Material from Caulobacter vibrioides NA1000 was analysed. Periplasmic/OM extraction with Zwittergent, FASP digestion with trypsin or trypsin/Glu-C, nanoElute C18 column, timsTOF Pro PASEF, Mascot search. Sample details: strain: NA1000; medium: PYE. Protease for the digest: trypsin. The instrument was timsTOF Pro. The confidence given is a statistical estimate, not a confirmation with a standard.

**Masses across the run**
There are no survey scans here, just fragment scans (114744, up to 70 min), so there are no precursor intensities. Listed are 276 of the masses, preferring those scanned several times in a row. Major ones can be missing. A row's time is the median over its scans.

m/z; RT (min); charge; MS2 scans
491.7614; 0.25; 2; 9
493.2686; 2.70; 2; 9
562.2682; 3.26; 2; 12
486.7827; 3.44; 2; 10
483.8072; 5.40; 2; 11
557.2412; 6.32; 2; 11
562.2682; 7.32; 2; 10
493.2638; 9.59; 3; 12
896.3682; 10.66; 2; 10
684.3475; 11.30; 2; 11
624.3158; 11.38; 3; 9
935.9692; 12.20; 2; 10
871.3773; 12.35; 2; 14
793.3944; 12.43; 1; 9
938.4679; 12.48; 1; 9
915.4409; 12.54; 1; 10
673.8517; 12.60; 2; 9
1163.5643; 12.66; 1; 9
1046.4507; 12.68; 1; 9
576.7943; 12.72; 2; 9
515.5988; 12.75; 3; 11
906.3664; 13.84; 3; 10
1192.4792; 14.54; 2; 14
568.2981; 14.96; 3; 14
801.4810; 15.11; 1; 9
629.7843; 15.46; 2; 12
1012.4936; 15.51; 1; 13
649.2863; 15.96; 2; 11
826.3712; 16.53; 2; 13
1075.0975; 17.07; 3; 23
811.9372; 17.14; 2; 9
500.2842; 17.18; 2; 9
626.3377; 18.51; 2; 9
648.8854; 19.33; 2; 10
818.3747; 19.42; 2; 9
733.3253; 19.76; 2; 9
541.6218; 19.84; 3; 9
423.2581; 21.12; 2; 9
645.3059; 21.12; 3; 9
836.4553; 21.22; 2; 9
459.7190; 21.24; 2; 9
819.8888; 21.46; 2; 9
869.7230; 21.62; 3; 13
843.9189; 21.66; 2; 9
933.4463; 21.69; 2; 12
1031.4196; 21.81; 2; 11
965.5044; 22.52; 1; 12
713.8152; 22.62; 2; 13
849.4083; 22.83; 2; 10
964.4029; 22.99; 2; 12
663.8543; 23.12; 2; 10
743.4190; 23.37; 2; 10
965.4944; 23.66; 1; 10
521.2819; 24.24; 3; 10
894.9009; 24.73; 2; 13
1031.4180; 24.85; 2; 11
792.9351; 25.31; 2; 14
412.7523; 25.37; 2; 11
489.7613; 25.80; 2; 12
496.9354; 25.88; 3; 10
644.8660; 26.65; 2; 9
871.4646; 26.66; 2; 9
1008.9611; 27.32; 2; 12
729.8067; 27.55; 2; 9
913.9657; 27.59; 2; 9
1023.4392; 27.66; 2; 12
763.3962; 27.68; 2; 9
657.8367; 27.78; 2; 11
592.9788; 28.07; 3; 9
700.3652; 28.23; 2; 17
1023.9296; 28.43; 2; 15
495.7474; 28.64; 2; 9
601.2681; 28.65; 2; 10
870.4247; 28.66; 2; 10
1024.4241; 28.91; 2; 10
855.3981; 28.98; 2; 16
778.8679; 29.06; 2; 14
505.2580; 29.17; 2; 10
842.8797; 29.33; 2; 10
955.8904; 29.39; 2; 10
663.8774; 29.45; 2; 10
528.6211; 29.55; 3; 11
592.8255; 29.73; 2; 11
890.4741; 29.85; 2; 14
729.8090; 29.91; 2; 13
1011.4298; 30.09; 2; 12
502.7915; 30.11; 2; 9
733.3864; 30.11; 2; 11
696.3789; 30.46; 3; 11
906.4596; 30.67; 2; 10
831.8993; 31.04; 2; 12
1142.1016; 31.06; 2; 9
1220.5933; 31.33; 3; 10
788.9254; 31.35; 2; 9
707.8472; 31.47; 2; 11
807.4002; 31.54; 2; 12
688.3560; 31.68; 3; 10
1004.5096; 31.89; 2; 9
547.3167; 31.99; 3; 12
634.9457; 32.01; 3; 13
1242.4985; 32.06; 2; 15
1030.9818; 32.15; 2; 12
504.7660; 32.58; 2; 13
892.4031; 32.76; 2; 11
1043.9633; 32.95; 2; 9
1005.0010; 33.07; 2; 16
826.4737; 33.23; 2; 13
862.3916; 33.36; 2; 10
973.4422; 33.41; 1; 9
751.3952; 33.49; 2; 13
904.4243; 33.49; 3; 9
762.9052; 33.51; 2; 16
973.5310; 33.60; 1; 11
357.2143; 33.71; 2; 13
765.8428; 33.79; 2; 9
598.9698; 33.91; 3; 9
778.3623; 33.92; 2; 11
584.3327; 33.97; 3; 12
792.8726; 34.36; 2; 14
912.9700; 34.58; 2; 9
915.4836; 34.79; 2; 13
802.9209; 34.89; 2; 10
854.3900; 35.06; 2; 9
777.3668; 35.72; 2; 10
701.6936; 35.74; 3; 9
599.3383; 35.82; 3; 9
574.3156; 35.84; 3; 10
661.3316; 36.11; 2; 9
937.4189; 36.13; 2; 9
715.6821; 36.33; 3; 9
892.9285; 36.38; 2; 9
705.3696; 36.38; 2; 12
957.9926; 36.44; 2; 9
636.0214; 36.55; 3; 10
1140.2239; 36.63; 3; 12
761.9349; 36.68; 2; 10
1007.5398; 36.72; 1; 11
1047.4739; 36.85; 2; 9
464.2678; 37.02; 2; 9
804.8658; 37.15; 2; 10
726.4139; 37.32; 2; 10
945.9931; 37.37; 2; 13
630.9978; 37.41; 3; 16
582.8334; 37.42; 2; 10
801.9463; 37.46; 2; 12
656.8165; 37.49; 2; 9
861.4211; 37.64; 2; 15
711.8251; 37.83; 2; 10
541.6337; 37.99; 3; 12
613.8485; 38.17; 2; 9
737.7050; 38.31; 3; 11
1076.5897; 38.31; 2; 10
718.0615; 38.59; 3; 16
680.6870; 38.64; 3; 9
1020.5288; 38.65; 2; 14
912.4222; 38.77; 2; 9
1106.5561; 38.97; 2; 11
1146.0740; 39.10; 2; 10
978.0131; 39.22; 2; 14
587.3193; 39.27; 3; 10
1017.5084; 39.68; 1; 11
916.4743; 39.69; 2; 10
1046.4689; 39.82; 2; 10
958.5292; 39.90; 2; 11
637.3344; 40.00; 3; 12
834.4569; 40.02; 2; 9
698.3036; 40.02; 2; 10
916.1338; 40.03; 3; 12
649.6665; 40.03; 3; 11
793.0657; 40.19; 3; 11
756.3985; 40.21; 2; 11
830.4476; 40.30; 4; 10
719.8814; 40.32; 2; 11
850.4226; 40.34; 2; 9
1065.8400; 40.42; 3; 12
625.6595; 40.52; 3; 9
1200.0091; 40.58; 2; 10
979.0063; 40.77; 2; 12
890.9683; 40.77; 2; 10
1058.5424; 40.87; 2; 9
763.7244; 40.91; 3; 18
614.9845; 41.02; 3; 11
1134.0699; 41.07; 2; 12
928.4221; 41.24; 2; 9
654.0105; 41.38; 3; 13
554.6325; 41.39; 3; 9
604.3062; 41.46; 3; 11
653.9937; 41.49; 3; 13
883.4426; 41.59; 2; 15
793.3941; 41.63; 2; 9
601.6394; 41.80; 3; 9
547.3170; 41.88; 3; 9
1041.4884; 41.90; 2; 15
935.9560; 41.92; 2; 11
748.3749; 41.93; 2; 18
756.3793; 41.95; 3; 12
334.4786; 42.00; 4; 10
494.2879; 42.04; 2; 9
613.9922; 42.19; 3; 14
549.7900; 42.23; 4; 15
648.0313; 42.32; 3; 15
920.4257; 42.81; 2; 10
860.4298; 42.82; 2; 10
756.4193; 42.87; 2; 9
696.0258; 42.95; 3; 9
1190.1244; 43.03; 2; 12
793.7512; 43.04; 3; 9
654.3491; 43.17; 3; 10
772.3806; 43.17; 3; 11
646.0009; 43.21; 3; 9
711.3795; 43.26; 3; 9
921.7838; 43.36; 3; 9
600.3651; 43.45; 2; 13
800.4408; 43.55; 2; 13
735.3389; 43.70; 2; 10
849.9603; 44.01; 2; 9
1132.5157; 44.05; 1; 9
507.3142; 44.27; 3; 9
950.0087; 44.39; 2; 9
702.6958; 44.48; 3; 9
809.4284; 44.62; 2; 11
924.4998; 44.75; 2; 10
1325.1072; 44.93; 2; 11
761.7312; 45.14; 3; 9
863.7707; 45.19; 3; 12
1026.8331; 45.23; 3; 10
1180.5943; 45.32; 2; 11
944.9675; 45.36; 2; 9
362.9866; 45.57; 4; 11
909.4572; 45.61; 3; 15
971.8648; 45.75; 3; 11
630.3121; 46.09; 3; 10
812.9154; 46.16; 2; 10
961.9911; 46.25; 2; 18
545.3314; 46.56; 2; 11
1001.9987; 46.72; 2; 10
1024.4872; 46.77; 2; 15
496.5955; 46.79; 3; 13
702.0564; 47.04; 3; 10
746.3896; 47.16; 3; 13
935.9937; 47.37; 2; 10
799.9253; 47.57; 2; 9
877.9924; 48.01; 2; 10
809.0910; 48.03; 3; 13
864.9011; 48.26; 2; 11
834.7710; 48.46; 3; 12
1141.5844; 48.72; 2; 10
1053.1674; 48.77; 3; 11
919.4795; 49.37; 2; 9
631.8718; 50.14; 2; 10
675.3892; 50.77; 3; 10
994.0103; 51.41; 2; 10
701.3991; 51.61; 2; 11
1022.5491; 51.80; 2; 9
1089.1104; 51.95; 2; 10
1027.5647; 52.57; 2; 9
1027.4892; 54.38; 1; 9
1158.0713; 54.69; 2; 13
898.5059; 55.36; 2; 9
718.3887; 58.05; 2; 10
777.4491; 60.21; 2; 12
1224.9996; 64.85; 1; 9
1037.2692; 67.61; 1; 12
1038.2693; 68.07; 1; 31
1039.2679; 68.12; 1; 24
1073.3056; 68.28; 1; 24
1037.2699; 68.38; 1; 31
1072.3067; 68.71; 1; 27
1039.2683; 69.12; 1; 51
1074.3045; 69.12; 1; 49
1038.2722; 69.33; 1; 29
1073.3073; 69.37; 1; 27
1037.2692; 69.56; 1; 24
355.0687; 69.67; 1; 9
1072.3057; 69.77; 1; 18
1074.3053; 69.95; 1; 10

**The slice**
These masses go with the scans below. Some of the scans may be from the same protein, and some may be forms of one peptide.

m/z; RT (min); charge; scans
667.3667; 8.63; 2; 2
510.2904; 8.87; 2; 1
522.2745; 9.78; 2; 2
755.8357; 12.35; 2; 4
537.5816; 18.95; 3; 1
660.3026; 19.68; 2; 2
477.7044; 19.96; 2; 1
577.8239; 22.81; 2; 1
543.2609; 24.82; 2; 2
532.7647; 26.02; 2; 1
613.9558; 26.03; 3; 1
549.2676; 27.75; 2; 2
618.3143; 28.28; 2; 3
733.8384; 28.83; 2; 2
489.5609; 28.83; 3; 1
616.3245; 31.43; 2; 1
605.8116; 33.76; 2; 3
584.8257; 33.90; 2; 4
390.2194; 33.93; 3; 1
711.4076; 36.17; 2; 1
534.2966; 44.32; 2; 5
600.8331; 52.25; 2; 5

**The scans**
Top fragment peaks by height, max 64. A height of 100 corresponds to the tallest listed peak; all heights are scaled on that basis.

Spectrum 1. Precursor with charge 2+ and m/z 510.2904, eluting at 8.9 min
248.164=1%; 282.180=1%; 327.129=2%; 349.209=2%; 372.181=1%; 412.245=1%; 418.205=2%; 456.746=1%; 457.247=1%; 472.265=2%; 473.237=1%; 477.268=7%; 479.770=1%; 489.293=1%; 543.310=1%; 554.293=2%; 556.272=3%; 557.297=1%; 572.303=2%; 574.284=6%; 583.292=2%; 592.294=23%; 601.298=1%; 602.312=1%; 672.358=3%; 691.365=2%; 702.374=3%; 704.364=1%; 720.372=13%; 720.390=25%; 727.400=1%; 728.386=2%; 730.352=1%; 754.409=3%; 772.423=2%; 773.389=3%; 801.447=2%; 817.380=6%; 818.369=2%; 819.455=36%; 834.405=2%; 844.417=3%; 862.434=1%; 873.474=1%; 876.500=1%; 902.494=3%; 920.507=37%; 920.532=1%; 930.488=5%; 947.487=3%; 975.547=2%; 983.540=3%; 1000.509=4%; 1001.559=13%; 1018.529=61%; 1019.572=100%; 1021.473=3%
Explained peaks: 248.164: y2; 282.180: b3-H2O; 349.209: y3; 477.268: y5; 543.310: b5; 574.284: y6-H2O; 592.294: y6; 702.374: y7-H2O; 720.390: y7; 754.409: b8-H2O; 772.423: b8; 801.447: y8-H2O; 819.455: y8; 873.474: b9; 902.494: y9-H2O; 920.507: y9; 1019.572: precursor
Likeliest peptide: VTVKDGATTK 0.99
Source protein: ATP synthase epsilon chain (atpC, Q9A2W1)
Probable co-eluting peptide: ALSEETGRR, charge 2, m/z 509.77; its peaks: 489.293: y4; 834.405: y7; 844.417: b8; 947.487: y8

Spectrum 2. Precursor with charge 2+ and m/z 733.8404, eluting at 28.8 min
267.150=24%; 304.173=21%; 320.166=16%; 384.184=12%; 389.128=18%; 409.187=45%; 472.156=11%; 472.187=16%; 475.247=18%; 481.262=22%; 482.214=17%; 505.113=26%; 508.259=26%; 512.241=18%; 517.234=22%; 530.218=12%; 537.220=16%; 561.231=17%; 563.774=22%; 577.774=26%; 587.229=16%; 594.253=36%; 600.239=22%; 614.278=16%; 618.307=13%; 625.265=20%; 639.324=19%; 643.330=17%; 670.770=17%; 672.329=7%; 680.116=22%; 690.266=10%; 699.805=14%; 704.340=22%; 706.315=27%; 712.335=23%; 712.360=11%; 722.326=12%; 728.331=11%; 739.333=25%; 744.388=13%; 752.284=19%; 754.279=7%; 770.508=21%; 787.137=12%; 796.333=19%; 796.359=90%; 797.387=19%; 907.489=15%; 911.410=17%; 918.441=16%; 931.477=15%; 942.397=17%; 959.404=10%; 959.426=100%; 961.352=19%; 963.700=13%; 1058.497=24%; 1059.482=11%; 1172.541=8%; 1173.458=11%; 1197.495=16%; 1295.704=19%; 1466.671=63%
Explained peaks: 267.150: a2; 409.187: b3; 508.259: b4; 577.774: y10-H2O²⁺; 625.265: y5-NH3; 728.331: b6; 739.333: y6; 796.359: y7; 942.397: y8-NH3; 959.426: y8; 1058.497: y9; 1172.541: y10; 1466.671: precursor
Likeliest peptide: FFNVYGPNEDHK 0.90
Source protein: ADP-L-glycero-D-manno-heptose-6-epimerase (hldD, A0A0H3C831)

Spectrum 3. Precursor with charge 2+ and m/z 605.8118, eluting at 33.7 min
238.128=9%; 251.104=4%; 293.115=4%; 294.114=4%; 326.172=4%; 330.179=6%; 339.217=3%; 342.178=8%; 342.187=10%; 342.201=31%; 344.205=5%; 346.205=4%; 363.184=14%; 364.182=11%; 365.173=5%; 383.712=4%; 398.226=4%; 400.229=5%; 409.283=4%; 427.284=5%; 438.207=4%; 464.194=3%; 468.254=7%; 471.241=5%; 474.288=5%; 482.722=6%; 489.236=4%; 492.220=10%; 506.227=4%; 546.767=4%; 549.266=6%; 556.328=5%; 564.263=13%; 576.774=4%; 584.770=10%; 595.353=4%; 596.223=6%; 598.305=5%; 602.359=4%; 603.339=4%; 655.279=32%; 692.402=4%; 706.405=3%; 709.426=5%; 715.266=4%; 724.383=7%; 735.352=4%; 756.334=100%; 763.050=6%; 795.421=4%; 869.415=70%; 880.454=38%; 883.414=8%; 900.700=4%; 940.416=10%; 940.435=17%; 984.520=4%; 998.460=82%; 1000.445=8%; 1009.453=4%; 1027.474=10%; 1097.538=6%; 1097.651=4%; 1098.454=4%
Explained peaks: 342.201: b3; 363.184: y3; 492.220: y4; 549.266: y9²⁺; 556.328: b5; 655.279: y5; 756.334: y6; 869.415: y7; 998.460: y8; 1097.538: y9
Likeliest peptide: LVEITYEGMR 0.99
Source protein: Methionine aminopeptidase (map, A0A0H3C9X3)

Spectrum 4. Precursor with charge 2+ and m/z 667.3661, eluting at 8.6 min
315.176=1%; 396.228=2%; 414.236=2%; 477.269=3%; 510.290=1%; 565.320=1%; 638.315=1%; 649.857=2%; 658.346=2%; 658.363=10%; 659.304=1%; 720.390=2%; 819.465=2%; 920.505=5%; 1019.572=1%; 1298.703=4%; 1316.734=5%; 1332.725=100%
Compared with scan 1, this peptide measures about 314.15 Da heavier. Recurring here: scan 1's y5, y7, y8 and y9.
Explained peaks: 396.228: b4-H2O; 414.236: b4; 477.269: y5; 510.290: y10²⁺; 658.363: precursor-H2O²⁺; 720.390: y7; 819.465: y8; 920.505: y9; 1019.572: y10
Likeliest peptide: EGKVTVKDGATTK 0.90
Source protein: ATP synthase epsilon chain (atpC, Q9A2W1)

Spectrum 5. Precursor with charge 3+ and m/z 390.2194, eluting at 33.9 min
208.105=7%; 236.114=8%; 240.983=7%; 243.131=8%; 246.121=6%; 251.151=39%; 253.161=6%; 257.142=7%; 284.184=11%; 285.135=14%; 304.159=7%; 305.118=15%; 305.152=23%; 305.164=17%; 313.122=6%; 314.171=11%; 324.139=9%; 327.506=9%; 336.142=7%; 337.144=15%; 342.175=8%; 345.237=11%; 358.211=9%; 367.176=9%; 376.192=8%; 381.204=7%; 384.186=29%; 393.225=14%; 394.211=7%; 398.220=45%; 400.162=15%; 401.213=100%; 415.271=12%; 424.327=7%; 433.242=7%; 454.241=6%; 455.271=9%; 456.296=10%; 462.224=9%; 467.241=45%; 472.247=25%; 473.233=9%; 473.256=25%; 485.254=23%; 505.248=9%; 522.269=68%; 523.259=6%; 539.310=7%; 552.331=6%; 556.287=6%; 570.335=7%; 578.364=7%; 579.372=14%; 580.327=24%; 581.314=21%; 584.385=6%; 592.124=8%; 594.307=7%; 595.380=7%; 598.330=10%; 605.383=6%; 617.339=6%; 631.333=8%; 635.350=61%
Explained peaks: 243.131: b4²⁺; 251.151: b2; 304.159: y2; 384.186: y3-NH3; 398.220: b3; 401.213: y3; 433.242: b8²⁺; 454.241: y4-H2O; 467.241: b4-H2O; 472.247: y4; 485.254: b4; 570.335: a5; 580.327: b5-H2O; 598.330: b5
Likeliest peptide: LHFSLVAPER 0.99
Source protein: ATP synthase epsilon chain (atpC, Q9A2W1)

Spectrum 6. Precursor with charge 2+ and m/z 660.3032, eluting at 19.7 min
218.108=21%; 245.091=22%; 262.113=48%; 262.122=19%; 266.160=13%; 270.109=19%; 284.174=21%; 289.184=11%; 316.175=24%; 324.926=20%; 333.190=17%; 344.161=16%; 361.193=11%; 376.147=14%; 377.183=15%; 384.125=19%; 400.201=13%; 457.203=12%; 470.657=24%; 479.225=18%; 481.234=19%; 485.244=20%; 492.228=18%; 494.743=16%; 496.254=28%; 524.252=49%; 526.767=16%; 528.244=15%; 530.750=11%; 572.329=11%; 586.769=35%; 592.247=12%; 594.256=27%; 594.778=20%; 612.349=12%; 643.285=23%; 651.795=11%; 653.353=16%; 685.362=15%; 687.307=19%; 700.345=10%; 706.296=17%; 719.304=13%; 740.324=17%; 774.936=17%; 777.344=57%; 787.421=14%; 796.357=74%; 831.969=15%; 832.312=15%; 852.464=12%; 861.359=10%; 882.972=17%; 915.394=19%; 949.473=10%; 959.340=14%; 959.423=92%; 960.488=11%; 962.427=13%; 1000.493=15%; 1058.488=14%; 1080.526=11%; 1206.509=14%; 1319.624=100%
Against scan 2, this peptide measures about 147.07 Da lighter. The peaks in common include scan 2's y7, y8 and y9. Shifted by that mass: that scan's b4 to 361.193 (b3 here).
Explained peaks: 245.091: b2-NH3; 262.122: b2; 266.160: y2-H2O; 284.174: y2; 333.190: a3; 344.161: b3-NH3; 361.193: b3; 377.183: int. NVY; 496.254: a4; 524.252: b4; 528.244: y4; 586.769: y10²⁺; 651.795: precursor-NH3²⁺; 796.357: y7; 959.423: y8; 1058.488: y9
Likeliest peptide: FNVYGPNEDHK 0.99
Source protein: ADP-L-glycero-D-manno-heptose-6-epimerase (hldD, A0A0H3C831)

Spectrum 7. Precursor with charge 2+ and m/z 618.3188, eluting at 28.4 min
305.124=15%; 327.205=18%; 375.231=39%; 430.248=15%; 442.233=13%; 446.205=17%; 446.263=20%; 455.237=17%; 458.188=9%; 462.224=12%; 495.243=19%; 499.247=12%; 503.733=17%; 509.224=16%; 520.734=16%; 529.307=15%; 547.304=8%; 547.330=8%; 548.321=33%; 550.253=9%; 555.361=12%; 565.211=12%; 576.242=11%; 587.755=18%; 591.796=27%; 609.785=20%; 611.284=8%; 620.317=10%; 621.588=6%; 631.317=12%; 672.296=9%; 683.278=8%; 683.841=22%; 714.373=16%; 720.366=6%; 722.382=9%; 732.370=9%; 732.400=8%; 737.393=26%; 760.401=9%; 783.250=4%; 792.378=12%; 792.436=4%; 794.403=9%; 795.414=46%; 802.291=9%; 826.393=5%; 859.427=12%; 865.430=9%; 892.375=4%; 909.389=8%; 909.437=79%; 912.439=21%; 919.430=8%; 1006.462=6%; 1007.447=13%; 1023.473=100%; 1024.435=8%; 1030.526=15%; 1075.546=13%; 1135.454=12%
Explained peaks: 327.205: b3; 375.231: y3; 442.233: b4; 446.263: y4; 499.247: b5; 503.733: y9-NH3²⁺; 529.307: y5-H2O; 547.330: y5; 672.296: b6-NH3; 720.366: y6-NH3; 737.393: y6; 794.403: y7; 909.437: y8; 1006.462: y9-NH3; 1023.473: y9
Likeliest peptide: VLNDGW[Trp->Kynurenin]TAVTR 0.90
Source protein: Methionine aminopeptidase (map, A0A0H3C9X3)

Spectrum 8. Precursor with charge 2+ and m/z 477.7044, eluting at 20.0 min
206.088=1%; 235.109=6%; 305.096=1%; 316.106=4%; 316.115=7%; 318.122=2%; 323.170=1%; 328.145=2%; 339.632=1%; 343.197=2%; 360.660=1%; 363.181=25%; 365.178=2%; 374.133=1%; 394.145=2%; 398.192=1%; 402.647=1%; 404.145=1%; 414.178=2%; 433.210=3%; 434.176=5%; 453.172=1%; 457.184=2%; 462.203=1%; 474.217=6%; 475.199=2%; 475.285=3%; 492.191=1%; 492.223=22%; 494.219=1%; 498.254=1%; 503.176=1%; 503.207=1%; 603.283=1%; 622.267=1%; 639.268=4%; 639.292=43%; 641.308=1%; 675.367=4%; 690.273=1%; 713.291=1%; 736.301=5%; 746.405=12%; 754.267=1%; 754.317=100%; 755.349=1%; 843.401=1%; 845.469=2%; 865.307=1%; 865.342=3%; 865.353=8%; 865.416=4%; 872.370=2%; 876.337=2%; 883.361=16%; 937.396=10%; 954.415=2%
Explained peaks: 316.115: b3; 363.181: y3; 474.217: y4-H2O; 475.199: y4-NH3; 492.223: y4; 622.267: y5-NH3; 639.292: y5; 736.301: y6-H2O; 754.317: y6; 865.353: y7-H2O; 883.361: y7
Likeliest peptide: AEDFEGMR 0.99
Source protein: Methionine aminopeptidase (map, A0A0H3C9X3)

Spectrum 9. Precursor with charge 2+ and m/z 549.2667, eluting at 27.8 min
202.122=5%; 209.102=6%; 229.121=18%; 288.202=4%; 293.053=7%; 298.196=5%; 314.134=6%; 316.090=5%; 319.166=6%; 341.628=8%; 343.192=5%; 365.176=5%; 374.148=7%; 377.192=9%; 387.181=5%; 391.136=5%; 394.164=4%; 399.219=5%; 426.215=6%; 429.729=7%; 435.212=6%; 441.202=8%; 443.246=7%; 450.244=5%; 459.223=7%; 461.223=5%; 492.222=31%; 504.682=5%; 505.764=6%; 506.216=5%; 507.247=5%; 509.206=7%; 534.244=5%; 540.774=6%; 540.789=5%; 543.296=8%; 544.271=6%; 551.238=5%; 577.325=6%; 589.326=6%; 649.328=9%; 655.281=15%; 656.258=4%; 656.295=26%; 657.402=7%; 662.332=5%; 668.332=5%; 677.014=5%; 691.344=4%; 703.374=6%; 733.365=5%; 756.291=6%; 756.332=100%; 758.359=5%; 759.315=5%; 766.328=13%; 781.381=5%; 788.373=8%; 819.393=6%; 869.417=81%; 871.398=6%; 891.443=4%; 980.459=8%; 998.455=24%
Against scan 3, the neutral mass is about 113.09 Da lighter. Shared peaks include that scan's y4, y5, y6, y7 and y8. Moved by the same mass: scan 3's b5 to 443.246 (b4 here).
Explained peaks: 229.121: b2; 435.212: y7²⁺; 443.246: b4; 492.222: y4; 507.247: int. EITY; 655.281: y5; 756.332: y6; 869.417: y7; 980.459: y8-H2O; 998.455: y8
Likeliest peptide: VEITYEGMR 0.99
Source protein: Methionine aminopeptidase (map, A0A0H3C9X3)

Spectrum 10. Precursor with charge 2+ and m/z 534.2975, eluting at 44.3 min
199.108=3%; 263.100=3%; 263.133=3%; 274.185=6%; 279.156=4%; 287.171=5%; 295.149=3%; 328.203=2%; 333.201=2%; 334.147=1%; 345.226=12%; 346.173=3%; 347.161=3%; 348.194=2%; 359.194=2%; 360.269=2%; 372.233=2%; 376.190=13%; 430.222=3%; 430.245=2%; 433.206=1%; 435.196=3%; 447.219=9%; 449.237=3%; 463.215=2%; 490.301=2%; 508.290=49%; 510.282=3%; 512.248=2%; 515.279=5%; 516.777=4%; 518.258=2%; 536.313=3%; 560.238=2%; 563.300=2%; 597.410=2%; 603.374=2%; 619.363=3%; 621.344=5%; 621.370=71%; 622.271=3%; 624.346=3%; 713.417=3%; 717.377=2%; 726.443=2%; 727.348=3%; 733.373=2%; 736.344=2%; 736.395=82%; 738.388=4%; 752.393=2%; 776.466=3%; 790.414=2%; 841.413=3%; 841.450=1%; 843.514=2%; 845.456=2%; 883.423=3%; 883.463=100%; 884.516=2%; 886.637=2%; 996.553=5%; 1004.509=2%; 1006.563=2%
Explained peaks: 263.100: int. FD; 274.185: y2; 328.203: y3-NH3; 345.226: y3; 447.219: b4; 463.215: int. DIYA; 508.290: y4; 621.370: y5; 736.395: y6; 883.463: y7; 996.553: y8
Likeliest peptide: ALFDIYAVR 0.99
Source protein: ADP-L-glycero-D-manno-heptose-6-epimerase (hldD, A0A0H3C831)

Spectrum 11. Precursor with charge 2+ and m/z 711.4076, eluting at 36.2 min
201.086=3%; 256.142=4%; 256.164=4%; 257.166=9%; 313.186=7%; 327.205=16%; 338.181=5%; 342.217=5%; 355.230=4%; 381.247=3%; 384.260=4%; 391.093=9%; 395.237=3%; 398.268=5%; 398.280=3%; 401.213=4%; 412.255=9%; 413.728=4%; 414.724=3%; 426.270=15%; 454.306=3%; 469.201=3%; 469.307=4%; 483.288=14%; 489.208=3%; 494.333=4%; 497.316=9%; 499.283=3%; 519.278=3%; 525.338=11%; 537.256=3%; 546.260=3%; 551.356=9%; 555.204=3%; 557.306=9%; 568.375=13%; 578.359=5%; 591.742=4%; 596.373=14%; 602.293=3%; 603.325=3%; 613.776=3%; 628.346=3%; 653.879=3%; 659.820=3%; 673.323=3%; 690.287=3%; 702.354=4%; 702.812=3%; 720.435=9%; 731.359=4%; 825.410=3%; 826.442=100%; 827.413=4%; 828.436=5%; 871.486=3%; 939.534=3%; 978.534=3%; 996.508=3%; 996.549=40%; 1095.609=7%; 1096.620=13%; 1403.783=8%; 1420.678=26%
Explained peaks: 256.164: b3; 313.186: int. AAAV; 327.205: b4; 401.213: y3; 413.728: y8²⁺; 426.270: b5; 483.288: b6; 557.306: y5; 578.359: b7-H2O; 596.373: b7; 628.346: y6; 826.442: y8; 939.534: y9; 978.534: y10-H2O; 996.549: y10; 1095.609: y11
Likeliest peptide: LAAAVGLPTAGVEPR 0.99
Source protein: Toxin protein module HipA (CCNA_00482, A0A0H3C5Z1)

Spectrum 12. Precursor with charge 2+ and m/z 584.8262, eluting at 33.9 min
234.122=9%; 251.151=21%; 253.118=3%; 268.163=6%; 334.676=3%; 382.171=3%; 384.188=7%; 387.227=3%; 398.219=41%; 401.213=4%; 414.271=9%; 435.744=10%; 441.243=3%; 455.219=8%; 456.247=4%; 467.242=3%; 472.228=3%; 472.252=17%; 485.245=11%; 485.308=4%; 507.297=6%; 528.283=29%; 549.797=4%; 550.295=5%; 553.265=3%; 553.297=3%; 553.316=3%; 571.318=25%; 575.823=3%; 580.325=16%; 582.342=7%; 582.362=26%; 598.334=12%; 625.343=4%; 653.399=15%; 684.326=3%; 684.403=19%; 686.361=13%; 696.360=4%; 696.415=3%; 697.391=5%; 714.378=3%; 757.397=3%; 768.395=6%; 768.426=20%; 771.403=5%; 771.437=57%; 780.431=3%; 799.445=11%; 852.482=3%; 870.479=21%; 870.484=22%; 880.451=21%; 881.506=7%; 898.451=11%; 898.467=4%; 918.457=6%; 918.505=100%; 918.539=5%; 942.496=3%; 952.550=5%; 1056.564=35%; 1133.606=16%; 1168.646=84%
Same neutral mass as scan 5, in a different charge state and at about the same time. The peaks in common include scan 5's b2, b3, b4, b5, y3 and y4.
Explained peaks: 251.151: b2; 268.163: int. VAP; 384.188: y3-NH3; 398.219: b3; 401.213: y3; 455.219: y4-NH3; 467.242: b4-H2O; 472.252: y4; 485.245: b4; 528.283: y9²⁺; 553.316: y5-H2O; 571.318: y5; 575.823: precursor-H2O²⁺; 580.325: b5-H2O; 598.334: b5; 684.403: y6; 697.391: b6; 768.426: b7; 771.437: y7; 918.505: y8; 1168.646: precursor
Likeliest peptide: LHFSLVAPER 0.99
Source protein: ATP synthase epsilon chain (atpC, Q9A2W1)
Probable co-eluting peptide: KGHYSLLAIDAPAPAVK, charge 3, m/z 584.33; its peaks: 414.271: y4; 485.308: y5; 582.362: y6; 653.399: y7; 686.361: b6; 799.445: b7; 870.479: b8; 881.506: y9; 952.550: y10

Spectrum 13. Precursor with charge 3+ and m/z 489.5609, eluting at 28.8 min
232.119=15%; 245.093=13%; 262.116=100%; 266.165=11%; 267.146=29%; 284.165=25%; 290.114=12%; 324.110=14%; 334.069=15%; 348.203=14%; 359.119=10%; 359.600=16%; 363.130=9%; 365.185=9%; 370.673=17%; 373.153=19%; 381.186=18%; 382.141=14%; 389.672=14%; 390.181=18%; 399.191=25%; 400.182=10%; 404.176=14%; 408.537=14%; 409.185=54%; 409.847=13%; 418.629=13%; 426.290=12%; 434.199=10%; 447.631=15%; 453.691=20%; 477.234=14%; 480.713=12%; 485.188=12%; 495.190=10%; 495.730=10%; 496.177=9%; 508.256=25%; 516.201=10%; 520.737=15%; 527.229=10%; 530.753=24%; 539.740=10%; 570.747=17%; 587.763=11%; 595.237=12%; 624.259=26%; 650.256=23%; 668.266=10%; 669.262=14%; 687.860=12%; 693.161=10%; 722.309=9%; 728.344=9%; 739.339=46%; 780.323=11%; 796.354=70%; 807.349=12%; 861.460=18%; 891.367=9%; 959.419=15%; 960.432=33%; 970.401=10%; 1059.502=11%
Same neutral mass as scan 2, in a different charge state and at about the same time. Shared peaks include that scan's b3, b4, b6, y6, y7 and y8.
Explained peaks: 267.146: a2; 359.119: int. NED; 381.186: a3; 389.672: y7-H2O²⁺; 399.191: y3; 409.185: b3; 496.177: int. NEDH; 508.256: b4; 520.737: y9-H2O²⁺; 722.309: y6-NH3; 728.344: b6; 739.339: y6; 796.354: y7; 959.419: y8
Likeliest peptide: FFNVYGPNEDHK 0.90
Source protein: ADP-L-glycero-D-manno-heptose-6-epimerase (hldD, A0A0H3C831)

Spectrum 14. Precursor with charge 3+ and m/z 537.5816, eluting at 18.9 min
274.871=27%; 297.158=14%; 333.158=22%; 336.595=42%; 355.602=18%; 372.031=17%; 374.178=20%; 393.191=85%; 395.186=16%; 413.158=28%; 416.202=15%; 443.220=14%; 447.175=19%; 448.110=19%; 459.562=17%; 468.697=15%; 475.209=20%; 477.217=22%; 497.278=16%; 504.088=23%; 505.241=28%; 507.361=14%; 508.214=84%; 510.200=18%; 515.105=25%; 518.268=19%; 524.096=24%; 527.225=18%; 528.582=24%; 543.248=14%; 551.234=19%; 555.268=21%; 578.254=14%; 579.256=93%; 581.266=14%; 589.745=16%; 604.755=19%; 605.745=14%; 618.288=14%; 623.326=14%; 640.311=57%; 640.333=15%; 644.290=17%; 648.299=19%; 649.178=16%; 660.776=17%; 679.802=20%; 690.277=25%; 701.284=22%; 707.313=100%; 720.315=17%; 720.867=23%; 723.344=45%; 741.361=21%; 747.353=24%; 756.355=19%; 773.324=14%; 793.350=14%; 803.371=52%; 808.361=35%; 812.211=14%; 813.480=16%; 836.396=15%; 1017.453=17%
Explained peaks: 393.191: y3; 508.214: y4; 579.256: y5; 640.311: b5; 707.313: y6; 803.371: b6; 808.361: y7
Likeliest peptide: GKYQYYTQADMSR 0.99
Source protein: ADP-L-glycero-D-manno-heptose-6-epimerase (hldD, A0A0H3C831)

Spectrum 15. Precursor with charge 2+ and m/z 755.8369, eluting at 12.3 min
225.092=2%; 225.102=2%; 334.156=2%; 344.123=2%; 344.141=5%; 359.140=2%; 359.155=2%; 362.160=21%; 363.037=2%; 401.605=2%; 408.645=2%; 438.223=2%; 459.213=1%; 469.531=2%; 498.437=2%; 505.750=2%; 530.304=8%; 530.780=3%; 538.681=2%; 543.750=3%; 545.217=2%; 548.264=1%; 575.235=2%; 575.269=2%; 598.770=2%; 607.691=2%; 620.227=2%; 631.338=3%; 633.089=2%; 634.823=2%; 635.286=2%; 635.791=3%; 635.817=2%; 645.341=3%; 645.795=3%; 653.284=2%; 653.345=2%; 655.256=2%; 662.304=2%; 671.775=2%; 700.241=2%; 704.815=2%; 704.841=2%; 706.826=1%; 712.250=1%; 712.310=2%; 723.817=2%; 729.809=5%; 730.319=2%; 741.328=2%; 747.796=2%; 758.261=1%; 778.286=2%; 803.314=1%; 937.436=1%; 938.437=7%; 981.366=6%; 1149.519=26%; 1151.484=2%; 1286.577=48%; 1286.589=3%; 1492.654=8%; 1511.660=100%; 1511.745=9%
Explained peaks: 225.102: b2; 334.156: a3; 344.141: b3-H2O; 362.160: b3; 459.213: b4; 530.304: y5; 575.269: y10²⁺; 635.286: y11-NH3²⁺; 635.791: y11-NH3²⁺ M+1; 645.341: y6; 712.310: y12²⁺; 937.436: y8; 981.366: b8; 1149.519: y10; 1286.577: y11
Likeliest peptide: SHHPDYEDGGQLR 0.99
Source protein: ADP-L-glycero-D-manno-heptose-6-epimerase (hldD, A0A0H3C831)

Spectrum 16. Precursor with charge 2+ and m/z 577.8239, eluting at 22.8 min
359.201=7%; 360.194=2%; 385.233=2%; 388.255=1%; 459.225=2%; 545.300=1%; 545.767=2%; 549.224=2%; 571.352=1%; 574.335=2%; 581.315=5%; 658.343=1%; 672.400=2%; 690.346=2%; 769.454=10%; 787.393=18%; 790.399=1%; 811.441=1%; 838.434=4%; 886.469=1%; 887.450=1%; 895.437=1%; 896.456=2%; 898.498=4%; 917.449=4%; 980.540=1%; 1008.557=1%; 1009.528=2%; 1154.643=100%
Explained peaks: 388.255: y4; 574.335: y5; 581.315: b6; 838.434: b8; 1154.643: precursor
Likeliest peptide: GRAPAQWAGLK 0.90
Source protein: ADP-L-glycero-D-manno-heptose-6-epimerase (hldD, A0A0H3C831)
Probable co-eluting peptide: EQEPTVLPSR, charge 2, m/z 578.30; its peaks: 359.201: y3; 571.352: y5; 672.400: y6; 769.454: y7; 898.498: y8

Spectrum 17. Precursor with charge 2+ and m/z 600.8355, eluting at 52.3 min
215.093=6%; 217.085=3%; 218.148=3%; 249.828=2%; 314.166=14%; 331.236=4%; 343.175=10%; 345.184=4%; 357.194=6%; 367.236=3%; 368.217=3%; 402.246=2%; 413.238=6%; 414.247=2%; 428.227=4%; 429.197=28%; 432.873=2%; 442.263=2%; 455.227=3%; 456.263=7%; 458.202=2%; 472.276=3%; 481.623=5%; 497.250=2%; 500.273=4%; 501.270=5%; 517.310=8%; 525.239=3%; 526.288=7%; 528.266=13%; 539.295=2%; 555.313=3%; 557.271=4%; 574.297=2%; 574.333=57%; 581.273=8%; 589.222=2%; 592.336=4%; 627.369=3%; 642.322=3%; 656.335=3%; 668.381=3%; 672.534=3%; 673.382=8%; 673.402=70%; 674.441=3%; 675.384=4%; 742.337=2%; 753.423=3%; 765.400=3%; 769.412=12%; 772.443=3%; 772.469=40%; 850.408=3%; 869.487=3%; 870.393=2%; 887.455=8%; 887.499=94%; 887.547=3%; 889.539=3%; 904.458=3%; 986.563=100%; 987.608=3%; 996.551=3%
Explained peaks: 218.148: y2; 331.236: y3; 343.175: int. VGW; 357.194: int. GWL; 413.238: int. VVDV; 428.227: int. GWLA; 429.197: b4; 456.263: int. VGWL; 500.273: a5; 517.310: y4; 528.266: b5; 574.333: y5; 673.402: y6; 772.469: y7; 869.487: y8-H2O; 887.499: y8; 986.563: y9
Likeliest peptide: DVVDVVGWLAK 0.99
Source protein: ADP-L-glycero-D-manno-heptose-6-epimerase (hldD, A0A0H3C831)

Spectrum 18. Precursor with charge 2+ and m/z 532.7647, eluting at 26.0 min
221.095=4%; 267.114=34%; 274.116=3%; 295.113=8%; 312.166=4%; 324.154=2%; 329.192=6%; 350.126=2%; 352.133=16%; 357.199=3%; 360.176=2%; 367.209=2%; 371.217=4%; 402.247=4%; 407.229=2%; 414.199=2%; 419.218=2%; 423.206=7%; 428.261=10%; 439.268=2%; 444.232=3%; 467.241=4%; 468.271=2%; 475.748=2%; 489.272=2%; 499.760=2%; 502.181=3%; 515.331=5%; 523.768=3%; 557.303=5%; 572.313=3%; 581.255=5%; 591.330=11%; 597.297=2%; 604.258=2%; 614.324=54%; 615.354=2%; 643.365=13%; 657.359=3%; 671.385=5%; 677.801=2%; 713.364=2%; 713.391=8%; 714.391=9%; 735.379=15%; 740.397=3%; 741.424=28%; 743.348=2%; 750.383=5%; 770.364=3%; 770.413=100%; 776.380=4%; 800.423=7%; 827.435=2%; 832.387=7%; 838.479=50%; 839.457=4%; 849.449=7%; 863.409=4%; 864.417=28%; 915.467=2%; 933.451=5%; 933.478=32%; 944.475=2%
Explained peaks: 267.114: a2; 295.113: b2; 312.166: y3-NH3; 329.192: y3; 352.133: b3; 357.199: y7²⁺; 428.261: y4; 467.241: y9²⁺; 557.303: y5; 597.297: y6-NH3; 614.324: y6; 713.391: y7; 770.413: y8; 915.467: y9-H2O; 933.478: y9
Likeliest peptide: MYGVGEVGPR 0.99
Source protein: Methionine aminopeptidase (map, A0A0H3C9X3)
Probable co-eluting peptide: EPPPELLNR, charge 2, m/z 532.79; its peaks: 324.154: b3; 402.247: y3; 515.331: y4; 741.424: y6; 838.479: y7

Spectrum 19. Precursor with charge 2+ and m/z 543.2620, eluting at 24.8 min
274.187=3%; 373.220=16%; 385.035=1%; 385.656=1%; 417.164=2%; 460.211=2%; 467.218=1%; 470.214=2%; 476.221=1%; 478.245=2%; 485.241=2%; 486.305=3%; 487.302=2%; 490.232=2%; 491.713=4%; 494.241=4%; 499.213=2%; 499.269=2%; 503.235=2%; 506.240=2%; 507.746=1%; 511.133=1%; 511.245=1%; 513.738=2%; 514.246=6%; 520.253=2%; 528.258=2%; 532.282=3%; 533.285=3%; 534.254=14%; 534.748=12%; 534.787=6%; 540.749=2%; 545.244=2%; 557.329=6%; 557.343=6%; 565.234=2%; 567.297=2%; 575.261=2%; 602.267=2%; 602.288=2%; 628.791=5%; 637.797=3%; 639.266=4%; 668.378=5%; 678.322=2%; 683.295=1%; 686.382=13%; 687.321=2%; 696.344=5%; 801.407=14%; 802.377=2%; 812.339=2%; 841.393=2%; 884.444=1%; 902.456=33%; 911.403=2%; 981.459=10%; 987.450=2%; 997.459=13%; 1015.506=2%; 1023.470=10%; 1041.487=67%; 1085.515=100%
Explained peaks: no assignments
Likeliest peptide: no confident match
Some peaks fit a peptide that may have been co-isolated: ALTDEAIPTR, charge 2, m/z 543.79; its peaks: 373.220: y3; 486.305: y4; 557.343: y5; 686.382: y6; 801.407: y7; 902.456: y8

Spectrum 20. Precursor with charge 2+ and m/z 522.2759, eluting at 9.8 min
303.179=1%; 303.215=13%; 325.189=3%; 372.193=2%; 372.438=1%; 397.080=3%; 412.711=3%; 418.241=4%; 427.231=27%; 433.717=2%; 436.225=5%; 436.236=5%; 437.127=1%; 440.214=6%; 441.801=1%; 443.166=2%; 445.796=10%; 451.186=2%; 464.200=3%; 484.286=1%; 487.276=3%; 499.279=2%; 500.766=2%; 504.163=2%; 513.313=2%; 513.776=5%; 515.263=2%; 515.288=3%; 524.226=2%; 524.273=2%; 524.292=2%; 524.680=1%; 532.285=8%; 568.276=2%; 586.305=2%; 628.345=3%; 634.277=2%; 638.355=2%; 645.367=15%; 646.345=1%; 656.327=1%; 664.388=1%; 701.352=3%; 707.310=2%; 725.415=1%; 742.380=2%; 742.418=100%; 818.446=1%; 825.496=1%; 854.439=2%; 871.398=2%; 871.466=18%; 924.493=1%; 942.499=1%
Explained peaks: 303.215: y2; 325.189: int. PLN; 418.241: y3; 427.231: y7-H2O²⁺; 436.236: y7²⁺; 440.214: int. PLND; 515.263: y4-NH3; 532.285: y4; 628.345: y5-NH3; 645.367: y5; 742.418: y6; 854.439: y7-NH3; 871.466: y7; 924.493: y8-H2O; 942.499: y8
Likeliest peptide: TAEPLNDKR 0.99
Source protein: Toxin protein module HipA (CCNA_00482, A0A0H3C5Z1)

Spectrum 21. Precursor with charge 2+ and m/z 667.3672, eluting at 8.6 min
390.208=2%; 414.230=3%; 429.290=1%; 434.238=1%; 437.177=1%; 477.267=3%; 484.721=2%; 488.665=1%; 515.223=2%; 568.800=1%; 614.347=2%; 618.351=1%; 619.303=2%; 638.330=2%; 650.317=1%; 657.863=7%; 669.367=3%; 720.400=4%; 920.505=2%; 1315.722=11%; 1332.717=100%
Same precursor as scan 4 and at about the same time. Shared peaks include that scan's b4, y5, y7 and y9.
Explained peaks: 414.230: b4; 477.267: y5; 614.347: b6; 720.400: y7; 920.505: y9
Likeliest peptide: EGKVTVKDGATTK 0.90
Source protein: ATP synthase epsilon chain (atpC, Q9A2W1)

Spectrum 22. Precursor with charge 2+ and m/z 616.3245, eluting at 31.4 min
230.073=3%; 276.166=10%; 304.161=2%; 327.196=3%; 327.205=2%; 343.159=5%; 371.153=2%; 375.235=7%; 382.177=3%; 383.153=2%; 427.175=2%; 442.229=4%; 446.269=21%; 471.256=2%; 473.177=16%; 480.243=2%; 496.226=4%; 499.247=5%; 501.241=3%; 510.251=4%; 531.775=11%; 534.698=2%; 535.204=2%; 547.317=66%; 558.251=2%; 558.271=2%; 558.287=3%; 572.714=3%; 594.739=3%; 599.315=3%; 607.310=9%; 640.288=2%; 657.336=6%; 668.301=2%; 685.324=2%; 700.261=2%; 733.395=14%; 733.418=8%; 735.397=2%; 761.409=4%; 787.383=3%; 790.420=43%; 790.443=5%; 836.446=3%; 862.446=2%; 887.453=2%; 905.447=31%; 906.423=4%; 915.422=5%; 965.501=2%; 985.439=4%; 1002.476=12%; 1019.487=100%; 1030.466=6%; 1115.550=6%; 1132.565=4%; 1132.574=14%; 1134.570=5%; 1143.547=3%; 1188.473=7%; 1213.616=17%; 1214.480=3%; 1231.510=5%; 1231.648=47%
Against scan 7, the neutral mass is about 3.99 Da lighter. The peaks in common include that scan's b3, b4, b5, y3, y4 and y5. Shifted by that mass: that scan's y6 to 733.395, y7 to 790.420, y8 to 905.447, y9 to 1019.487.
Explained peaks: 276.166: y2; 327.205: b3; 343.159: int. LND; 375.235: y3; 442.229: b4; 446.269: y4; 471.256: a5; 473.177: int. NDGW; 499.247: b5; 501.241: y9-H2O²⁺; 510.251: y9²⁺; 547.317: y5; 558.271: y10-NH3²⁺; 607.310: precursor-H2O²⁺; 657.336: a6; 668.301: b6-NH3; 685.324: b6; 733.395: y6; 790.420: y7; 905.447: y8; 1002.476: y9-NH3; 1019.487: y9; 1115.550: y10-NH3; 1132.574: y10; 1231.648: precursor
Likeliest peptide: VLNDGWTAVTR 0.99
Source protein: Methionine aminopeptidase (map, A0A0H3C9X3)

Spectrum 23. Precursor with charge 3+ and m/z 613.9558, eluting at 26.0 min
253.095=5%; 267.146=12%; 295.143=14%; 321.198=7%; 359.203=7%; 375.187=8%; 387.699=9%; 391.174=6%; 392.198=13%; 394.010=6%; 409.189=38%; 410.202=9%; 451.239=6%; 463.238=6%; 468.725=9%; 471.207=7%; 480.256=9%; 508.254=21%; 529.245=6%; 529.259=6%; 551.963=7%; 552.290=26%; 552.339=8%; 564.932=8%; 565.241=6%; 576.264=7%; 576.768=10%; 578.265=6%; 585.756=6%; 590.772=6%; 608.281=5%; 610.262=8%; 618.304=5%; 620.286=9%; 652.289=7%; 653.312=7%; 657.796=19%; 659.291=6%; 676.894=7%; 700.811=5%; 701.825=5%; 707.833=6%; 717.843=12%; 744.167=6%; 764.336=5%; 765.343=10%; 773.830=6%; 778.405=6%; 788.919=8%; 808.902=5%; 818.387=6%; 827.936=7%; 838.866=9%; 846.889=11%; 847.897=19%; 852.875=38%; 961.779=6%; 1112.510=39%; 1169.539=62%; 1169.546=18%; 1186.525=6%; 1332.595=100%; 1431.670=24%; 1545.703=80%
Compared with scan 2, this peptide measures about 373.18 Da heavier. Recurring here: scan 2's b3 and b4. Shifted by that mass: scan 2's y6 to 1112.510 (y10 here), y7 to 1169.539 (y11 here), y8 to 1332.595 (y12 here), y9 to 1431.670 (y13 here), y10 to 1545.703 (y14 here).
Explained peaks: 267.146: a2; 295.143: b2; 391.174: b3-H2O; 392.198: y4; 409.189: b3; 480.256: a4; 508.254: b4; 564.932: y15³⁺; 576.264: y11-H2O²⁺; 576.768: y11-NH3²⁺; 608.281: precursor-NH3³⁺; 653.312: b5-H2O; 657.796: y12-H2O²⁺; 707.833: y13-NH3²⁺; 838.866: b15-NH3²⁺; 846.889: y15²⁺; 1112.510: y10; 1169.539: y11; 1332.595: y12; 1431.670: y13; 1545.703: y14
Likeliest peptide: FFNVYGPNEDHKGGMK 0.90
Source protein: ADP-L-glycero-D-manno-heptose-6-epimerase (hldD, A0A0H3C831)

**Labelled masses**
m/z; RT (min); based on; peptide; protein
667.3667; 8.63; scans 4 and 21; EGKVTVKDGATTK; atpC
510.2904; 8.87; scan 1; VTVKDGATTK; atpC
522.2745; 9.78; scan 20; TAEPLNDKR; Toxin protein module HipA (A0A0H3C5Z1)
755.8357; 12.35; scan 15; SHHPDYEDGGQLR; hldD
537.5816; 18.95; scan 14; GKYQYYTQADMSR; hldD
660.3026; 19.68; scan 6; FNVYGPNEDHK; hldD
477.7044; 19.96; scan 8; AEDFEGMR; map
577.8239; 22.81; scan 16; GRAPAQWAGLK; hldD
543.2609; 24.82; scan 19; not assigned; -
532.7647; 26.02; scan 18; MYGVGEVGPR; map
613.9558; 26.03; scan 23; FFNVYGPNEDHKGGMK; hldD
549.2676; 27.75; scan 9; VEITYEGMR; map
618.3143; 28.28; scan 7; VLNDGW[Trp->Kynurenin]TAVTR; map
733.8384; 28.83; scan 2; FFNVYGPNEDHK; hldD
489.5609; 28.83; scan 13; FFNVYGPNEDHK; hldD
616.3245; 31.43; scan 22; VLNDGWTAVTR; map
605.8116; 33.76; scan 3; LVEITYEGMR; map
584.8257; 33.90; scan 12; LHFSLVAPER; atpC
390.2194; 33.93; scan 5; LHFSLVAPER; atpC
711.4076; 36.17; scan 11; LAAAVGLPTAGVEPR; Toxin protein module HipA (A0A0H3C5Z1)
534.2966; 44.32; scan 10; ALFDIYAVR; hldD
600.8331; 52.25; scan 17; DVVDVVGWLAK; hldD

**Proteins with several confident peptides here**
- Scans 1, 4, 5, 12 and 21: 3 peptides of ATP synthase epsilon chain (atpC, Q9A2W1). These scans cover residues 4-13 and 47-59 of its 86 residues.
- Scans 2, 6, 10, 13, 14, 15, 16, 17 and 23: 8 peptides of ADP-L-glycero-D-manno-heptose-6-epimerase (hldD, A0A0H3C831). These scans cover residues 154-162, 167-193, 214-226, 233-243 and 289-301 of its 333 residues.
- Scans 3, 7, 8, 9, 18 and 22: 5 peptides of Methionine aminopeptidase (map, A0A0H3C9X3). These scans cover residues 23-30, 125-134, 138-147 and 229-239 of its 276 residues.
- Scans 11 and 20: 2 peptides of Toxin protein module HipA (CCNA_00482, A0A0H3C5Z1). These scans cover residues 120-128 and 201-215 of its 423 residues.